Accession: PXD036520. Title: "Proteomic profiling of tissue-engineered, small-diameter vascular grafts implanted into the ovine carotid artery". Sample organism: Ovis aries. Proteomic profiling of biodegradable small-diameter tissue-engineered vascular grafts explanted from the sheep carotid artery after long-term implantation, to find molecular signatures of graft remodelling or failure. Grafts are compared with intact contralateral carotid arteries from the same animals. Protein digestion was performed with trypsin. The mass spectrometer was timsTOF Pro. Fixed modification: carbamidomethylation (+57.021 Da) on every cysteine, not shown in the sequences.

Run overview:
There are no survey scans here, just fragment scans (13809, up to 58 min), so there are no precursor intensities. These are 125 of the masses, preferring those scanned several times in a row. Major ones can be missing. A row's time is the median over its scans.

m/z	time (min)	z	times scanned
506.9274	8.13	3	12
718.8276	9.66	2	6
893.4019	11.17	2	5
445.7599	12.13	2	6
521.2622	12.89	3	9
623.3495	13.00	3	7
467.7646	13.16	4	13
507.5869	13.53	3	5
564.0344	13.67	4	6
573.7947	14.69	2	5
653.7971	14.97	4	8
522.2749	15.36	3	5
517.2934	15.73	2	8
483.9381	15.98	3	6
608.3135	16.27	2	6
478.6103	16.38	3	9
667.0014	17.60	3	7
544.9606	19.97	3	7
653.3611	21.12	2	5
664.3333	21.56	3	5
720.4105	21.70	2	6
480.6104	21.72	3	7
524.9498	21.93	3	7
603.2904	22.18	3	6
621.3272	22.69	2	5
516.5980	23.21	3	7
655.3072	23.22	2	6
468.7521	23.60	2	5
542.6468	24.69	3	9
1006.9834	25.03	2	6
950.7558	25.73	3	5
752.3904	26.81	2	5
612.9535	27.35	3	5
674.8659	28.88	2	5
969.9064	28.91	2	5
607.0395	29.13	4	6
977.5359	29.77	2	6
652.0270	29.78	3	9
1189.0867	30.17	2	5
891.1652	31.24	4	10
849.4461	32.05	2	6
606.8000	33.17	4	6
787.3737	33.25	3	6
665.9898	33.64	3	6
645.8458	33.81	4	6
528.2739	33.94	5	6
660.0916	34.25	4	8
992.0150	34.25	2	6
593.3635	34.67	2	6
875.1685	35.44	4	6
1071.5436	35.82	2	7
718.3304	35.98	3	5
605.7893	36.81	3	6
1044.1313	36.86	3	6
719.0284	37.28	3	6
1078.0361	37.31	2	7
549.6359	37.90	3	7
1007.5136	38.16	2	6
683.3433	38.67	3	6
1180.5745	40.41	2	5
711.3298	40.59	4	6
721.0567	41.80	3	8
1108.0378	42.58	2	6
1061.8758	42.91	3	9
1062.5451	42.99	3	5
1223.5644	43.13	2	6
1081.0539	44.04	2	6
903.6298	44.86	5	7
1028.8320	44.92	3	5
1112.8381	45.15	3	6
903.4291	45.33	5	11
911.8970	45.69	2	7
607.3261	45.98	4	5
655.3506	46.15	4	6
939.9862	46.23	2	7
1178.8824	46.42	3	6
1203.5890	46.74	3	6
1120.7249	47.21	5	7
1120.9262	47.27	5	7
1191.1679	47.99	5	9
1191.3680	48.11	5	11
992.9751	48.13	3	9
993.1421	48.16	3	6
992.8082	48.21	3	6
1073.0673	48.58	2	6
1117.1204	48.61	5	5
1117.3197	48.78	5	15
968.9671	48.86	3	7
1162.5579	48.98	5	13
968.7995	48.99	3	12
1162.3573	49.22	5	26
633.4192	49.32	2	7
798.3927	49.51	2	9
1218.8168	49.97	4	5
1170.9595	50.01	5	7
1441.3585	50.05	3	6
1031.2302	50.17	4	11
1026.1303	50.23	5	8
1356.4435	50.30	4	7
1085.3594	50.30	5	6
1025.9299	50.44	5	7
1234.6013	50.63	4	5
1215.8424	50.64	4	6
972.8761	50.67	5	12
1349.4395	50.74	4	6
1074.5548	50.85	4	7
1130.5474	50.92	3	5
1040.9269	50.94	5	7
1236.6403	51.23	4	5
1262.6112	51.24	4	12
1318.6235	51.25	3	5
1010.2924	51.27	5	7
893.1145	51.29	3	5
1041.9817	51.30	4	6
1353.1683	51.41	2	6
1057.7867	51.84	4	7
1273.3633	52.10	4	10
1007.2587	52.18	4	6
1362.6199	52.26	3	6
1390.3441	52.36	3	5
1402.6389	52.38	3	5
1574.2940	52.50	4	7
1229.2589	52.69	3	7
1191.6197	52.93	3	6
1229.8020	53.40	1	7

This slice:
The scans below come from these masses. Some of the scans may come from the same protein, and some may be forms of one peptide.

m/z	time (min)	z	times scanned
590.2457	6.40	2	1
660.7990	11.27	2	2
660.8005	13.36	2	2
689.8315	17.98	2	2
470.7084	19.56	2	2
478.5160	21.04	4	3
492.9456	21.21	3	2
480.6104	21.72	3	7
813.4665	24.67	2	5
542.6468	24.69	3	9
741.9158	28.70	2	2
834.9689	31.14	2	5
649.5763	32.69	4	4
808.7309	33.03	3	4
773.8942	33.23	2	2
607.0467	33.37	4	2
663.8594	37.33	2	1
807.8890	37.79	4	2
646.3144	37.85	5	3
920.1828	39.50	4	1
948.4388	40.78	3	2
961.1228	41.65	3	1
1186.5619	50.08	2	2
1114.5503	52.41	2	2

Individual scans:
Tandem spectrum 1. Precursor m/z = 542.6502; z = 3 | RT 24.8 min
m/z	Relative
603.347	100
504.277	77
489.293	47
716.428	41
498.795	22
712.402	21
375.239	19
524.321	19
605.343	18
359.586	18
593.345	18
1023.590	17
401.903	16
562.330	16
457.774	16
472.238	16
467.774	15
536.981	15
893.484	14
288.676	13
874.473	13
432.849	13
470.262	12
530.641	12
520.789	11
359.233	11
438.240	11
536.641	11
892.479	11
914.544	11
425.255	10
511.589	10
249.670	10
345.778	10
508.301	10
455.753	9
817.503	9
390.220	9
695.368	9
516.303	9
Proposed peptide: KAPQVSTPTLVEISR
How sure: very likely
Peak identities:
m/z 375.239: y(3)
m/z 425.255: b(4)
m/z 455.753: b(9)^2
m/z 457.774: y(8)^2
m/z 504.277: y(4)
m/z 508.301: y(9)^2
m/z 524.321: b(5)
m/z 536.641: parent-H2O^3
m/z 536.981: parent-NH3^3
m/z 593.345: b(6)-H2O
m/z 603.347: y(5)
m/z 695.368: b(7)-NH3
m/z 712.402: b(7)
m/z 716.428: y(6)
m/z 892.479: b(9)-H2O
m/z 893.484: b(9)-NH3
m/z 914.544: y(8)
m/z 1023.590: b(10)

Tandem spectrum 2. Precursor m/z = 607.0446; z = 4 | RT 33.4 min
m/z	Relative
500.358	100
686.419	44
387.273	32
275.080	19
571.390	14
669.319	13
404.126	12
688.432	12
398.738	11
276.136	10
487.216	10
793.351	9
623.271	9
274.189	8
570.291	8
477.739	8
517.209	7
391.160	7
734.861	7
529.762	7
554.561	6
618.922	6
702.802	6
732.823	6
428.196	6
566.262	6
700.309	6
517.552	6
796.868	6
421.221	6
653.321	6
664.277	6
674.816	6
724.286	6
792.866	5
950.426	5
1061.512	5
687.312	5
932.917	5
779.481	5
Proposed peptide: NCELFEKHGEYGFQN(+0.98)ALIVR
How sure: near certain
Peak identities:
m/z 274.189: y(2)
m/z 275.080: b(2)
m/z 276.136: internal FQ
m/z 387.273: y(3)
m/z 391.160: internal FQN(+0.98)
m/z 404.126: b(3)
m/z 500.358: y(4)
m/z 517.209: b(4)
m/z 571.390: y(5)
m/z 618.922: b(15)^3
m/z 664.277: b(5)
m/z 686.419: y(6)
m/z 732.823: b(12)^2

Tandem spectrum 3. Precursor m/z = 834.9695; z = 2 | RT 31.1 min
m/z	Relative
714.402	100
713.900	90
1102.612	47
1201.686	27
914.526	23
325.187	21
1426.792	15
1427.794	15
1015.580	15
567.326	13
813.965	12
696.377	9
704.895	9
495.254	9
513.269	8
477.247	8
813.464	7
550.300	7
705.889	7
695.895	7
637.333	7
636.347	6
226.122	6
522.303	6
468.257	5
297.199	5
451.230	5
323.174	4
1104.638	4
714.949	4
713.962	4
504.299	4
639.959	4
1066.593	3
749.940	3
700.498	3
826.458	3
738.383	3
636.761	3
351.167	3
Relative to scan 1, this peptide measures about 43.00 Da heavier. The peaks in common include that scan's y(8). Shifted by that mass: scan 1's b(4) to 468.257, b(5) to 567.326, b(10) to 1066.593.
Proposed peptide: (+43.01)-KAPQVSTPTLVEISR
How sure: toss-up
Competing matches: K(+43.01)APQVSTPTLVEISR, long shot
The fragments leave the site open.
Peak identities for the first candidate:
m/z 226.122: b(2)-NH3
m/z 323.174: b(3)-NH3
m/z 325.187: internal PQV
m/z 451.230: b(4)-NH3
m/z 468.257: b(4)
m/z 513.269: internal PQVST
m/z 550.300: b(5)-NH3
m/z 567.326: b(5)
m/z 636.347: b(6)-H2O
m/z 637.333: b(6)-NH3
m/z 704.895: y(13)-H2O^2
m/z 713.900: y(13)^2
m/z 714.402: y(13)^2 iso1
m/z 738.383: b(7)-NH3
m/z 826.458: parent-NH3^2
m/z 914.526: y(8)
m/z 1015.580: y(9)
m/z 1066.593: b(10)
m/z 1102.612: y(10)
m/z 1201.686: y(11)
m/z 1426.792: y(13)
m/z 1427.794: y(13) iso1

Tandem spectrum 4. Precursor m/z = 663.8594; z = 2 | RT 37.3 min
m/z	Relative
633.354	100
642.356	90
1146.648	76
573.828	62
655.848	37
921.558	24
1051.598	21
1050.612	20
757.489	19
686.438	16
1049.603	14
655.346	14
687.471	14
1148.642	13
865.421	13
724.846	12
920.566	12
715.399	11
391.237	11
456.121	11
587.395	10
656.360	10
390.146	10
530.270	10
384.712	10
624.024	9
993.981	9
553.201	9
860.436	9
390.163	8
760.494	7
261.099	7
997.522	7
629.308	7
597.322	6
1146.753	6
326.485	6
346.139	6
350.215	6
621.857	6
Proposed peptide: (+43.01)-HPEYAVSVLLR
How sure: very likely
Peak identities:
m/z 390.163: internal PEY
m/z 573.828: y(10)^2
m/z 587.395: y(5)
m/z 655.346: parent-NH3^2
m/z 757.489: y(7)
m/z 920.566: y(8)
m/z 1049.603: y(9)
m/z 1146.648: y(10)

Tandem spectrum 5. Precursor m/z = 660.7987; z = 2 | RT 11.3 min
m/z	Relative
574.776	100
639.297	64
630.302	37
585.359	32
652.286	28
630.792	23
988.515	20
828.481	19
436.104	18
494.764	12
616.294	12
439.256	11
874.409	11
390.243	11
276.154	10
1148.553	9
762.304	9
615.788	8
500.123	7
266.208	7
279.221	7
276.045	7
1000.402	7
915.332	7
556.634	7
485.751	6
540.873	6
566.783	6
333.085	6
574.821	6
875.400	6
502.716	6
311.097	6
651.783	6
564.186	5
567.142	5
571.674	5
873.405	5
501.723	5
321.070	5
Proposed peptide: (+43.01)-ECCDKPVLEK
How sure: very likely
Peak identities:
m/z 276.154: y(2)
m/z 321.070: internal CC
m/z 333.085: b(2)
m/z 439.256: internal PVLE
m/z 485.751: y(8)-H2O^2
m/z 494.764: y(8)^2
m/z 574.776: y(9)^2
m/z 585.359: y(5)
m/z 652.286: parent-NH3^2
m/z 828.481: y(7)
m/z 915.332: b(7)-NH3
m/z 988.515: y(8)
m/z 1148.553: y(9)

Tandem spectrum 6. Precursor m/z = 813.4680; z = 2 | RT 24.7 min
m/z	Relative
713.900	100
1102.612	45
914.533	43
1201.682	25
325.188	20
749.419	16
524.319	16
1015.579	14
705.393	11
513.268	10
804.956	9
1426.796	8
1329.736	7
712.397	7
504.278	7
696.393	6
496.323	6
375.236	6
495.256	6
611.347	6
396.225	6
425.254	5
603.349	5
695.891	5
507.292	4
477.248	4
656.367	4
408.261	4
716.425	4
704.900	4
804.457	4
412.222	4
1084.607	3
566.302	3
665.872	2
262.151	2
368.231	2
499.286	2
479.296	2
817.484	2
Same neutral mass as scan 1, at another charge and at about the same time. Shared peaks include that scan's b(4), b(5), b(7), y(3), y(4), y(5), y(6) and y(8).
Proposed peptide: KAPQVSTPTLVEISR
How sure: near certain
Peak identities:
m/z 262.151: y(2)
m/z 325.188: internal PQV
m/z 375.236: y(3)
m/z 396.225: b(8)-H2O^2
m/z 412.222: internal PQVS
m/z 425.254: b(4)
m/z 496.323: a(5)
m/z 499.286: y(9)-H2O^2
m/z 504.278: y(4)
m/z 507.292: b(5)-NH3
m/z 513.268: internal PQVST
m/z 524.319: b(5)
m/z 603.349: y(5)
m/z 611.347: b(6)
m/z 656.367: y(12)-H2O^2
m/z 704.900: y(13)-H2O^2
m/z 705.393: y(13)-NH3^2
m/z 712.397: b(7)
m/z 713.900: y(13)^2
m/z 716.425: y(6)
m/z 749.419: y(14)^2
m/z 804.457: parent-H2O^2
m/z 804.956: parent-NH3^2
m/z 817.484: y(7)
m/z 914.533: y(8)
m/z 1015.579: y(9)
m/z 1084.607: y(10)-H2O
m/z 1102.612: y(10)
m/z 1201.682: y(11)
m/z 1329.736: y(12)
m/z 1426.796: y(13)

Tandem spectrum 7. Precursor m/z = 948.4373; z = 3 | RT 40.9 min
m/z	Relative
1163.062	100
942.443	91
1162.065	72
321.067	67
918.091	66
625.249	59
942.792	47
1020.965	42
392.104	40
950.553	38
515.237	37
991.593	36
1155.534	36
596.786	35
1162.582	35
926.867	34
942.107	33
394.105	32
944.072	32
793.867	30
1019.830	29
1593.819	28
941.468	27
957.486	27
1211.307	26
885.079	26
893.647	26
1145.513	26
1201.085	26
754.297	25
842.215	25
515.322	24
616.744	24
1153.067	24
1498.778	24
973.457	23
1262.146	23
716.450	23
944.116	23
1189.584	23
Proposed peptide: CCAKPESERMPCTEDYLSLILNR with an M+1 precursor
How sure: toss-up
Peak identities:
m/z 321.067: b(2)
m/z 392.104: b(3)
m/z 515.322: y(4)
m/z 616.744: b(10)-NH3^2
m/z 625.249: b(10)^2
m/z 942.107: parent-H2O^3
m/z 942.443: parent-NH3^3
m/z 991.593: y(8)
m/z 1153.067: y(19)-H2O^2
m/z 1162.065: y(19)^2
m/z 1593.819: y(13)

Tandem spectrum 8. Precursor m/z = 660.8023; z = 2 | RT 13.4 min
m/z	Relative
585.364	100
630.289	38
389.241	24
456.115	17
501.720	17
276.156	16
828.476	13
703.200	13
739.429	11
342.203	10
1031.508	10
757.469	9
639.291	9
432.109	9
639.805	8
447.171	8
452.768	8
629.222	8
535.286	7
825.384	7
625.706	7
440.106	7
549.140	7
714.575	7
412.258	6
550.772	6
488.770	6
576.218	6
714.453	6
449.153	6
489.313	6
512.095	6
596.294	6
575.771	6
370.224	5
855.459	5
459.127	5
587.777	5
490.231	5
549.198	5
Proposed peptide: (+43.01)-ECCDKPVLEK
How sure: long shot
Peak identities:
m/z 276.156: y(2)
m/z 342.203: internal VLE
m/z 389.241: y(3)
m/z 585.364: y(5)
m/z 828.476: y(7)

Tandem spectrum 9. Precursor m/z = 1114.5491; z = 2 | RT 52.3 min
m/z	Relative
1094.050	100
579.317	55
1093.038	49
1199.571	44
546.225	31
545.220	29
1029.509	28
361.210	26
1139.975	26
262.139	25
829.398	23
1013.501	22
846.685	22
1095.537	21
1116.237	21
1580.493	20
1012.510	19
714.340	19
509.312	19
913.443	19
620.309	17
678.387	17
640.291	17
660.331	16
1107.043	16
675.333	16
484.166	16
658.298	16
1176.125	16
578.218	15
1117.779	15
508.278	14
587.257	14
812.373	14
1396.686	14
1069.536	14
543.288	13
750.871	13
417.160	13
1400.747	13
Proposed peptide: ATDEQLK(+43.01)TVMENFVAFVDK
How sure: very likely
Peak identities:
m/z 262.139: y(2)
m/z 361.210: y(3)
m/z 417.160: b(4)
m/z 508.278: y(4)
m/z 545.220: b(5)
m/z 579.317: y(5)
m/z 640.291: b(6)-H2O
m/z 658.298: b(6)
m/z 678.387: y(6)
m/z 812.373: b(7)-NH3
m/z 829.398: b(7)
m/z 913.443: b(8)-NH3
m/z 1012.510: b(9)-NH3
m/z 1029.509: b(9)
m/z 1199.571: y(10)

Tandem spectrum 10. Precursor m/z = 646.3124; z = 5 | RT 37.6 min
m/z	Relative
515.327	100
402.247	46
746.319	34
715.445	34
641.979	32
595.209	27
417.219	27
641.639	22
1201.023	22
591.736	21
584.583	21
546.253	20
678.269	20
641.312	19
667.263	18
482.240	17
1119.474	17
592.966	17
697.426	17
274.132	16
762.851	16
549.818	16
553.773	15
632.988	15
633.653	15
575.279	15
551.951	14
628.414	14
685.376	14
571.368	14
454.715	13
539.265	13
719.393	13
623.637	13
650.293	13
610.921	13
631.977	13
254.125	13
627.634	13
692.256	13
Proposed peptide: VGTKCCAKPESERMPCTEDYLSLILNR
How sure: toss-up
Peak identities:
m/z 402.247: y(3)
m/z 515.327: y(4)
m/z 628.414: y(5)
m/z 715.445: y(6)
m/z 746.319: b(19)^3

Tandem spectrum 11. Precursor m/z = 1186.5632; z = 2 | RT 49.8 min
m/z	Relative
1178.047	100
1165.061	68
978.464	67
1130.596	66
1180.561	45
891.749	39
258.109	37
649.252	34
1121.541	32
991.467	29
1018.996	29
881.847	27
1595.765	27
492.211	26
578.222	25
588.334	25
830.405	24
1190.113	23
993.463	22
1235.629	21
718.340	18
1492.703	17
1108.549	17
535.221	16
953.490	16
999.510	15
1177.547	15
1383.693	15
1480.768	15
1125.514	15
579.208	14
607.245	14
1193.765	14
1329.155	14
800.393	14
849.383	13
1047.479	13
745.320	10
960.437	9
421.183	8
Proposed peptide: (+43.01)-NYQEAKDVFLGSFLYEYSR
How sure: long shot
Peak identities:
m/z 421.183: a(3)
m/z 492.211: internal YQEA
m/z 578.222: b(4)
m/z 649.252: b(5)
m/z 830.405: y(6)
m/z 953.490: y(16)-H2O^2
m/z 960.437: y(7)-NH3
m/z 991.467: b(8)
m/z 1047.479: y(8)-NH3
m/z 1121.541: y(9)
m/z 1177.547: parent-H2O^2
m/z 1178.047: parent-NH3^2
m/z 1480.768: y(12)
m/z 1595.765: y(13)

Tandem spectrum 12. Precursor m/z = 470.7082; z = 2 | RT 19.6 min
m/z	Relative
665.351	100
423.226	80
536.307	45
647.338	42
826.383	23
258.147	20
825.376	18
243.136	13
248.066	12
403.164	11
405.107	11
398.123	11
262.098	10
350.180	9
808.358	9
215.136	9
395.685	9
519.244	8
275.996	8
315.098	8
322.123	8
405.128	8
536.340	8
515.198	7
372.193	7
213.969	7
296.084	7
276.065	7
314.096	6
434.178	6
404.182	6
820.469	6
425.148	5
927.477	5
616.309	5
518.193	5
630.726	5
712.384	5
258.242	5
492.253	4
Proposed peptide: N(+0.98)CELFEK
How sure: very likely
Peak identities:
m/z 243.136: internal EL
m/z 248.066: a(2)
m/z 258.147: y(2)-H2O
m/z 276.065: b(2)
m/z 403.164: internal CEL
m/z 405.107: b(3)
m/z 423.226: y(3)
m/z 518.193: b(4)
m/z 519.244: internal ELFE
m/z 536.307: y(4)
m/z 647.338: y(5)-H2O
m/z 665.351: y(5)
m/z 808.358: y(6)-NH3
m/z 825.376: y(6)

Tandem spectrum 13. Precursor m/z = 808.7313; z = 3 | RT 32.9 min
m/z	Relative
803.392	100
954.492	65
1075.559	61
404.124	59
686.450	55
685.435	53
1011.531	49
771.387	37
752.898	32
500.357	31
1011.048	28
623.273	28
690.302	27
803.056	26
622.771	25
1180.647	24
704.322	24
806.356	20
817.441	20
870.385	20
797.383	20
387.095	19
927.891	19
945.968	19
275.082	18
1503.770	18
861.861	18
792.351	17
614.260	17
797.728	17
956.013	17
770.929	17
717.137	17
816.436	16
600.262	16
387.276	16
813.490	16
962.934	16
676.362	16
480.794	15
Relative to scan 2, the neutral mass is about 0.98 Da lighter. Shared peaks include scan 2's b(2), b(3), y(3) and y(4). Shifted by that mass: scan 2's y(6) to 685.435.
Proposed peptide: NCELFEKHGEYGFQNALIVR
How sure: near certain
Peak identities:
m/z 275.082: b(2)
m/z 387.095: b(3)-NH3
m/z 387.276: y(3)
m/z 404.124: b(3)
m/z 480.794: y(8)^2
m/z 500.357: y(4)
m/z 614.260: b(10)-NH3^2
m/z 622.771: b(10)^2
m/z 623.273: b(10)^2 iso1
m/z 685.435: y(6)
m/z 803.056: parent-NH3^3
m/z 806.356: b(13)^2
m/z 813.490: y(7)
m/z 816.436: y(14)^2
m/z 861.861: b(14)-NH3^2
m/z 870.385: b(14)^2
m/z 945.968: y(16)-NH3^2
m/z 954.492: y(16)^2
m/z 962.934: b(16)^2
m/z 1011.048: y(17)^2
m/z 1075.559: y(18)^2
m/z 1180.647: y(10)
m/z 1503.770: y(13)

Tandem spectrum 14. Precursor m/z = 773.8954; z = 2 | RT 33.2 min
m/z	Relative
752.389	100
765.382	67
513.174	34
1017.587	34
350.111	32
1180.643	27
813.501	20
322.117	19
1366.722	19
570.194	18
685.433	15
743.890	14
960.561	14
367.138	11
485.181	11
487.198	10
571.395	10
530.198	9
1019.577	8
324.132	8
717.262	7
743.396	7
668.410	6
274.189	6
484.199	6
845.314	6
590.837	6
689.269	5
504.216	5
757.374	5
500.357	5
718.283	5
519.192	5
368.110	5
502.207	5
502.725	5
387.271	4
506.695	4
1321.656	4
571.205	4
Relative to scan 13, this peptide measures about 877.40 Da lighter. Recurring here: scan 13's y(3), y(4), y(6), y(7) and y(10).
Proposed peptide: (+43.01)-HGEYGFQNALIVR
How sure: very likely
Peak identities:
m/z 274.189: y(2)
m/z 367.138: b(3)
m/z 387.271: y(3)
m/z 500.357: y(4)
m/z 502.207: a(4)
m/z 530.198: b(4)
m/z 571.395: y(5)
m/z 590.837: y(10)^2
m/z 668.410: y(6)-NH3
m/z 685.433: y(6)
m/z 765.382: parent-NH3^2
m/z 813.501: y(7)
m/z 845.314: b(7)-NH3
m/z 960.561: y(8)
m/z 1017.587: y(9)
m/z 1180.643: y(10)
m/z 1366.722: y(12)

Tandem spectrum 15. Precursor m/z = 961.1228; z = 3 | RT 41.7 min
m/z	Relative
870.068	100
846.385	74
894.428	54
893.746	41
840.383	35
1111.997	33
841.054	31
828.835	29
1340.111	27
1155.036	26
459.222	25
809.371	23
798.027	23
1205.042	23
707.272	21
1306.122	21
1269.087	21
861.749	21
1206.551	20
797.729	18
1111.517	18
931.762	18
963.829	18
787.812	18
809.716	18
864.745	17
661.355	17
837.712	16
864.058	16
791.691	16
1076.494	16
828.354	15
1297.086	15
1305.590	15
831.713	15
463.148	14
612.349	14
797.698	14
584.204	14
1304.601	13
Proposed peptide: CCAADDKEGCFVLEGPKLVASTQAALA
How sure: very likely
Peak identities:
m/z 463.148: b(4)
m/z 584.204: b(10)^2
m/z 661.355: y(7)
m/z 707.272: b(12)^2
m/z 1205.042: b(22)^2
m/z 1269.087: b(23)^2
m/z 1304.601: b(24)^2
m/z 1340.111: b(25)^2

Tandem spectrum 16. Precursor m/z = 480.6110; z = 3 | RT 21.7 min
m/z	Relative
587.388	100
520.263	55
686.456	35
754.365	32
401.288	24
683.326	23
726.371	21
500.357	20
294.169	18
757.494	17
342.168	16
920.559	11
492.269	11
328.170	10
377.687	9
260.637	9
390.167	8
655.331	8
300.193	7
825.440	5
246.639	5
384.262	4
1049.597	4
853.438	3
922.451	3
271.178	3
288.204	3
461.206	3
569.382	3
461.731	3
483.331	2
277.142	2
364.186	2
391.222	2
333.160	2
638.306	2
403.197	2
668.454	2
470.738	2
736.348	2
Relative to scan 4, the neutral mass is about 113.11 Da heavier. The peaks in common include scan 4's y(5), y(7), y(8) and y(9).
Proposed peptide: RHPEYAVSVLLR
How sure: near certain
Peak identities:
m/z 260.637: b(4)^2
m/z 271.178: y(2)-NH3
m/z 277.142: b(2)-NH3
m/z 288.204: y(2)
m/z 294.169: b(2)
m/z 300.193: internal SVL
m/z 333.160: b(5)-H2O^2
m/z 342.168: b(5)^2
m/z 377.687: b(6)^2
m/z 384.262: y(3)-NH3
m/z 390.167: internal PEY
m/z 391.222: b(3)
m/z 401.288: y(3)
m/z 461.206: internal PEYA
m/z 461.731: b(8)-H2O^2
m/z 470.738: b(8)^2
m/z 483.331: y(4)-NH3
m/z 492.269: a(4)
m/z 500.357: y(4)
m/z 520.263: b(4)
m/z 569.382: y(5)-H2O
m/z 587.388: y(5)
m/z 655.331: a(5)
m/z 668.454: y(6)-H2O
m/z 683.326: b(5)
m/z 686.456: y(6)
m/z 726.371: a(6)
m/z 736.348: b(6)-H2O
m/z 754.365: b(6)
m/z 757.494: y(7)
m/z 825.440: a(7)
m/z 853.438: b(7)
m/z 920.559: y(8)
m/z 922.451: b(8)-H2O
m/z 1049.597: y(9)

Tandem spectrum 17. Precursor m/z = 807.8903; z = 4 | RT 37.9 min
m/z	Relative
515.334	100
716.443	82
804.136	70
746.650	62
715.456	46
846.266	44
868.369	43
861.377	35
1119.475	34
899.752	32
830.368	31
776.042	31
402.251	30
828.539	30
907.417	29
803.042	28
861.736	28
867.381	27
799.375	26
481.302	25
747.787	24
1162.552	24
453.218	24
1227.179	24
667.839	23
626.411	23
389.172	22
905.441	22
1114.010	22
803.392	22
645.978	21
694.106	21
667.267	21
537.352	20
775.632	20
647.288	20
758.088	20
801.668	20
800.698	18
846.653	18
Proposed peptide: VGTKCCAKPESERMPCTEDYLSLILNR with an M+1 precursor
How sure: long shot
Peak identities:
m/z 389.172: b(7)^2
m/z 402.251: y(3)
m/z 453.218: b(8)^2
m/z 515.334: y(4)
m/z 715.456: y(6)
m/z 803.392: parent-NH3^4
m/z 828.539: y(7)
m/z 867.381: b(22)^3
m/z 905.441: b(8)

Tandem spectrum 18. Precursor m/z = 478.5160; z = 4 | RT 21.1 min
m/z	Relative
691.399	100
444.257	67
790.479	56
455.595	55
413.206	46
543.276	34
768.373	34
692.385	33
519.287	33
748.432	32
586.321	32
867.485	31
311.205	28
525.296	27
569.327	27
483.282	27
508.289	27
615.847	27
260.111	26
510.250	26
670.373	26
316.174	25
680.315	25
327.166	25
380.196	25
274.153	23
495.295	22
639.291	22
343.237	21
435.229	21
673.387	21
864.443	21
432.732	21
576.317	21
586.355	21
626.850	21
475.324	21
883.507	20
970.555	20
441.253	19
Proposed peptide: (+43.01)-LCVLHEKTPVSEKVTK
How sure: long shot
Peak identities:
m/z 380.196: internal LHE
m/z 413.206: internal PVSE
m/z 444.257: y(8)^2
m/z 475.324: y(4)
m/z 508.289: internal LHEK
m/z 510.250: internal CVLH
m/z 586.355: y(5)-H2O
m/z 673.387: y(6)-H2O
m/z 691.399: y(6)
m/z 748.432: y(13)^2
m/z 790.479: y(7)
m/z 970.555: y(9)-H2O

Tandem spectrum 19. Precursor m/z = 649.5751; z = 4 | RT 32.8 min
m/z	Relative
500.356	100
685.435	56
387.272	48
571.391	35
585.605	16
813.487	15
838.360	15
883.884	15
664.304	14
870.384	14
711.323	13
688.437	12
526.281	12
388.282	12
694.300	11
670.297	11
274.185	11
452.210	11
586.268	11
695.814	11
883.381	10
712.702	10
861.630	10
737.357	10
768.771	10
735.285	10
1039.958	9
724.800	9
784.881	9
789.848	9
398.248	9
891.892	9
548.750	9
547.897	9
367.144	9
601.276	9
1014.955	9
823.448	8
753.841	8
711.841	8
Proposed peptide: (+43.01)-KNCELFEKHGEYGFQNALIVR
How sure: long shot
Competing matches: K(+43.01)NCELFEKHGEYGFQNALIVR, long shot
The fragments leave the site open.
Peak identities for the first candidate:
m/z 274.185: y(2)
m/z 387.272: y(3)
m/z 500.356: y(4)
m/z 571.391: y(5)
m/z 670.297: b(5)-H2O
m/z 685.435: y(6)
m/z 789.848: b(12)^2
m/z 813.487: y(7)
m/z 883.381: b(14)-NH3^2
m/z 883.884: b(14)-NH3^2 iso1
m/z 891.892: b(14)^2
m/z 1039.958: b(17)-NH3^2

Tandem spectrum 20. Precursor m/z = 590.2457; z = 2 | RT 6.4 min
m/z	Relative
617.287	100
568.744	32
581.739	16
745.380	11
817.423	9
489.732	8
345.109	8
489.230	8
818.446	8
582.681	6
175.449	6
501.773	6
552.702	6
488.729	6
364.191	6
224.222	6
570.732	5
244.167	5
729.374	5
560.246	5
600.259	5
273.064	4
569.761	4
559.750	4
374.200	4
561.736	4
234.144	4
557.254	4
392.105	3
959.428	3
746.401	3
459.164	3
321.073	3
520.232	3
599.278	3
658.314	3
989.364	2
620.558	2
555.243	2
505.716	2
Proposed peptide: (+43.01)-CCAKPESER
How sure: very likely
Peak identities:
m/z 364.191: y(6)-H2O^2
m/z 488.729: y(8)^2
m/z 520.232: y(4)
m/z 581.739: parent-NH3^2
m/z 599.278: y(5)-H2O
m/z 600.259: y(5)-NH3
m/z 617.287: y(5)
m/z 745.380: y(6)
m/z 959.428: y(8)-NH3

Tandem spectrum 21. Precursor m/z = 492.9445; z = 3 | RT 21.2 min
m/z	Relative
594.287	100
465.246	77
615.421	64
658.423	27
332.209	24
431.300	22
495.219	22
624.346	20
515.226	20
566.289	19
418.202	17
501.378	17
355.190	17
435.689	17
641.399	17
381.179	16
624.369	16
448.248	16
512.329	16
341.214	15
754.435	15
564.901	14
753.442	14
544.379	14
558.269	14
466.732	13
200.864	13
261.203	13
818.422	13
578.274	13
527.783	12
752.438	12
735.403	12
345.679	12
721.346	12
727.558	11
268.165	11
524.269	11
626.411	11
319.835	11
Proposed peptide: HLVDEPQNLIK(+43.01)K
How sure: long shot
Competing matches: HLVDEPQNLIKK(+43.01), long shot
The fragments leave the site open.
Peak identities for the first candidate:
m/z 332.209: b(3)-H2O
m/z 431.300: y(3)
m/z 465.246: b(4)
m/z 544.379: y(4)
m/z 566.289: a(5)
m/z 594.287: b(5)
m/z 641.399: y(5)-NH3
m/z 658.423: y(5)

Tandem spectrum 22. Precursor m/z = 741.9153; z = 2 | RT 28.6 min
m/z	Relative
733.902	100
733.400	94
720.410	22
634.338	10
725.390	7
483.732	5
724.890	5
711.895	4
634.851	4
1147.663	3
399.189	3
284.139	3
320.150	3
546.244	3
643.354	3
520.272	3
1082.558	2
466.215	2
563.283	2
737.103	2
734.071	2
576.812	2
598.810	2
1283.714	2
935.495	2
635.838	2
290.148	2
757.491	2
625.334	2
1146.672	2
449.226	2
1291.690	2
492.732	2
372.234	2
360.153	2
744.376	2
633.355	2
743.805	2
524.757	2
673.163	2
Proposed peptide: (+43.01)-RHPEYAVSVLLR
How sure: toss-up
Peak identities:
m/z 320.150: b(2)-NH3
m/z 399.189: b(6)^2
m/z 483.732: b(8)-NH3^2
m/z 546.244: b(4)-NH3
m/z 633.355: y(11)-H2O^2
m/z 733.400: parent-NH3^2
m/z 733.902: parent-NH3^2 iso1
m/z 757.491: y(7)
m/z 1082.558: b(9)
m/z 1146.672: y(10)
m/z 1283.714: y(11)
m/z 1291.690: b(11)-NH3

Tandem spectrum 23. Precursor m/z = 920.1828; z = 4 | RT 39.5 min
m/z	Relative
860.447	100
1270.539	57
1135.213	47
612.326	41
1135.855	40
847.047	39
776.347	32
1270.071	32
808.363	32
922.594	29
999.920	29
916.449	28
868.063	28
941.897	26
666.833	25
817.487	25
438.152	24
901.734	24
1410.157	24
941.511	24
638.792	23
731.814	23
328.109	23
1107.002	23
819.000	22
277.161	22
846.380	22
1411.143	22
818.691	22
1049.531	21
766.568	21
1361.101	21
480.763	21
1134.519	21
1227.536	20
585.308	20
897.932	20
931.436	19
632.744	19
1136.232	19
Proposed peptide: no peptide assigned

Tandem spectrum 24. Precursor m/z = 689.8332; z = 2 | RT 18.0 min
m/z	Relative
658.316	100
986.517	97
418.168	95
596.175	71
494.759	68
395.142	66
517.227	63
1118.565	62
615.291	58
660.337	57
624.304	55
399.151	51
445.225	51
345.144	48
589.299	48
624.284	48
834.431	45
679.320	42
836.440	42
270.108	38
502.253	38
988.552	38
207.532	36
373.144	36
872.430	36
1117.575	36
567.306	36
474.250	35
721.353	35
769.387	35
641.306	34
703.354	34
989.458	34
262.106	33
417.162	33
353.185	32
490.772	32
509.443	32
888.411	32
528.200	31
Proposed peptide: ATDEQLKTVMEN
How sure: likely
Peak identities:
m/z 262.106: y(2)
m/z 270.108: b(3)-H2O
m/z 399.151: b(4)-H2O
m/z 417.162: b(4)
m/z 528.200: b(5)-NH3
m/z 615.291: b(11)-NH3^2
m/z 658.316: b(6)
m/z 703.354: y(6)-H2O
m/z 721.353: y(6)
m/z 769.387: b(7)-NH3
m/z 834.431: y(7)
m/z 986.517: b(9)
m/z 1117.575: b(10)

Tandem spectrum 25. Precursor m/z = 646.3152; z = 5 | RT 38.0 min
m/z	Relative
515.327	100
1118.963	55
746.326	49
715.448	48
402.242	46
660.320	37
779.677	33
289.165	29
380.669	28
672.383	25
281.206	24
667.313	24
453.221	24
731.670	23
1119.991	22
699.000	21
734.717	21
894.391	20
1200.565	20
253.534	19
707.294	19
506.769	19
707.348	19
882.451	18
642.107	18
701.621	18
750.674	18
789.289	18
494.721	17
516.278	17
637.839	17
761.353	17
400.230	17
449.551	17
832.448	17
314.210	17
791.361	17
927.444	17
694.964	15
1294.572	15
Proposed peptide: VGTKCCAKPESERMPCTEDYLSLILNR
How sure: toss-up
Peak identities:
m/z 289.165: y(2)
m/z 314.210: internal LSL
m/z 402.242: y(3)
m/z 453.221: b(8)^2
m/z 515.327: y(4)
m/z 715.448: y(6)
m/z 746.326: b(19)^3
m/z 1118.963: b(19)^2
m/z 1200.565: b(11)-H2O

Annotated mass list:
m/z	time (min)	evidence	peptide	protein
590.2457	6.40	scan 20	(+43.01)-CCAKPESER	ALB
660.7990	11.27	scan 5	(+43.01)-ECCDKPVLEK	ALB
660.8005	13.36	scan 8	(+43.01)-ECCDKPVLEK (only a guess)	ALB, if the peptide is right
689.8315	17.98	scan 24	ATDEQLKTVMEN (uncertain)	ALB, if the peptide is right
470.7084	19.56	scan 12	N(+0.98)CELFEK	ALB
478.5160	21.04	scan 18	(+43.01)-LCVLHEKTPVSEKVTK (only a guess)	ALB, if the peptide is right
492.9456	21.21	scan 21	HLVDEPQNLIK(+43.01)K (only a guess)	ALB, if the peptide is right
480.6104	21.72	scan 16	RHPEYAVSVLLR	ALB
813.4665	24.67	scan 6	KAPQVSTPTLVEISR	ALB
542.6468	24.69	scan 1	KAPQVSTPTLVEISR	ALB
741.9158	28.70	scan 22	(+43.01)-RHPEYAVSVLLR (only a guess)	ALB, if the peptide is right
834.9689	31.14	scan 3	(+43.01)-KAPQVSTPTLVEISR (site uncertain)	ALB
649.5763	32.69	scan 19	(+43.01)-KNCELFEKHGEYGFQNALIVR (only a guess)	ALB, if the peptide is right
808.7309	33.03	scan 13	NCELFEKHGEYGFQNALIVR	ALB
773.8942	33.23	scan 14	(+43.01)-HGEYGFQNALIVR	ALB
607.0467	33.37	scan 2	NCELFEKHGEYGFQN(+0.98)ALIVR	ALB
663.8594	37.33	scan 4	(+43.01)-HPEYAVSVLLR	ALB
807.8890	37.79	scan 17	VGTKCCAKPESERMPCTEDYLSLILNR with an M+1 precursor (only a guess)	ALB, if the peptide is right
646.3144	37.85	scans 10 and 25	VGTKCCAKPESERMPCTEDYLSLILNR (uncertain)	ALB, if the peptide is right
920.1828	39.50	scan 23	unknown	-
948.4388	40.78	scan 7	CCAKPESERMPCTEDYLSLILNR with an M+1 precursor (only a guess)	ALB, if the peptide is right
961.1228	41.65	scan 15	CCAADDKEGCFVLEGPKLVASTQAALA	ALB
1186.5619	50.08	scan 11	(+43.01)-NYQEAKDVFLGSFLYEYSR (only a guess)	ALB, if the peptide is right
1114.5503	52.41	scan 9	ATDEQLK(+43.01)TVMENFVAFVDK	ALB

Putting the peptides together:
- Scans 1, 2, 3, 4, 5, 6, 9, 12, 13, 14, 15, 16 and 20: 10 peptides of Albumin (ALB, P14639). These scans cover residues 300-309, 360-371, 414-433, 437-451, 460-468 and 562-607 of its 607 residues. Scans 7, 8, 10, 11, 17, 18, 19, 21, 22, 24 and 25 may belong here too.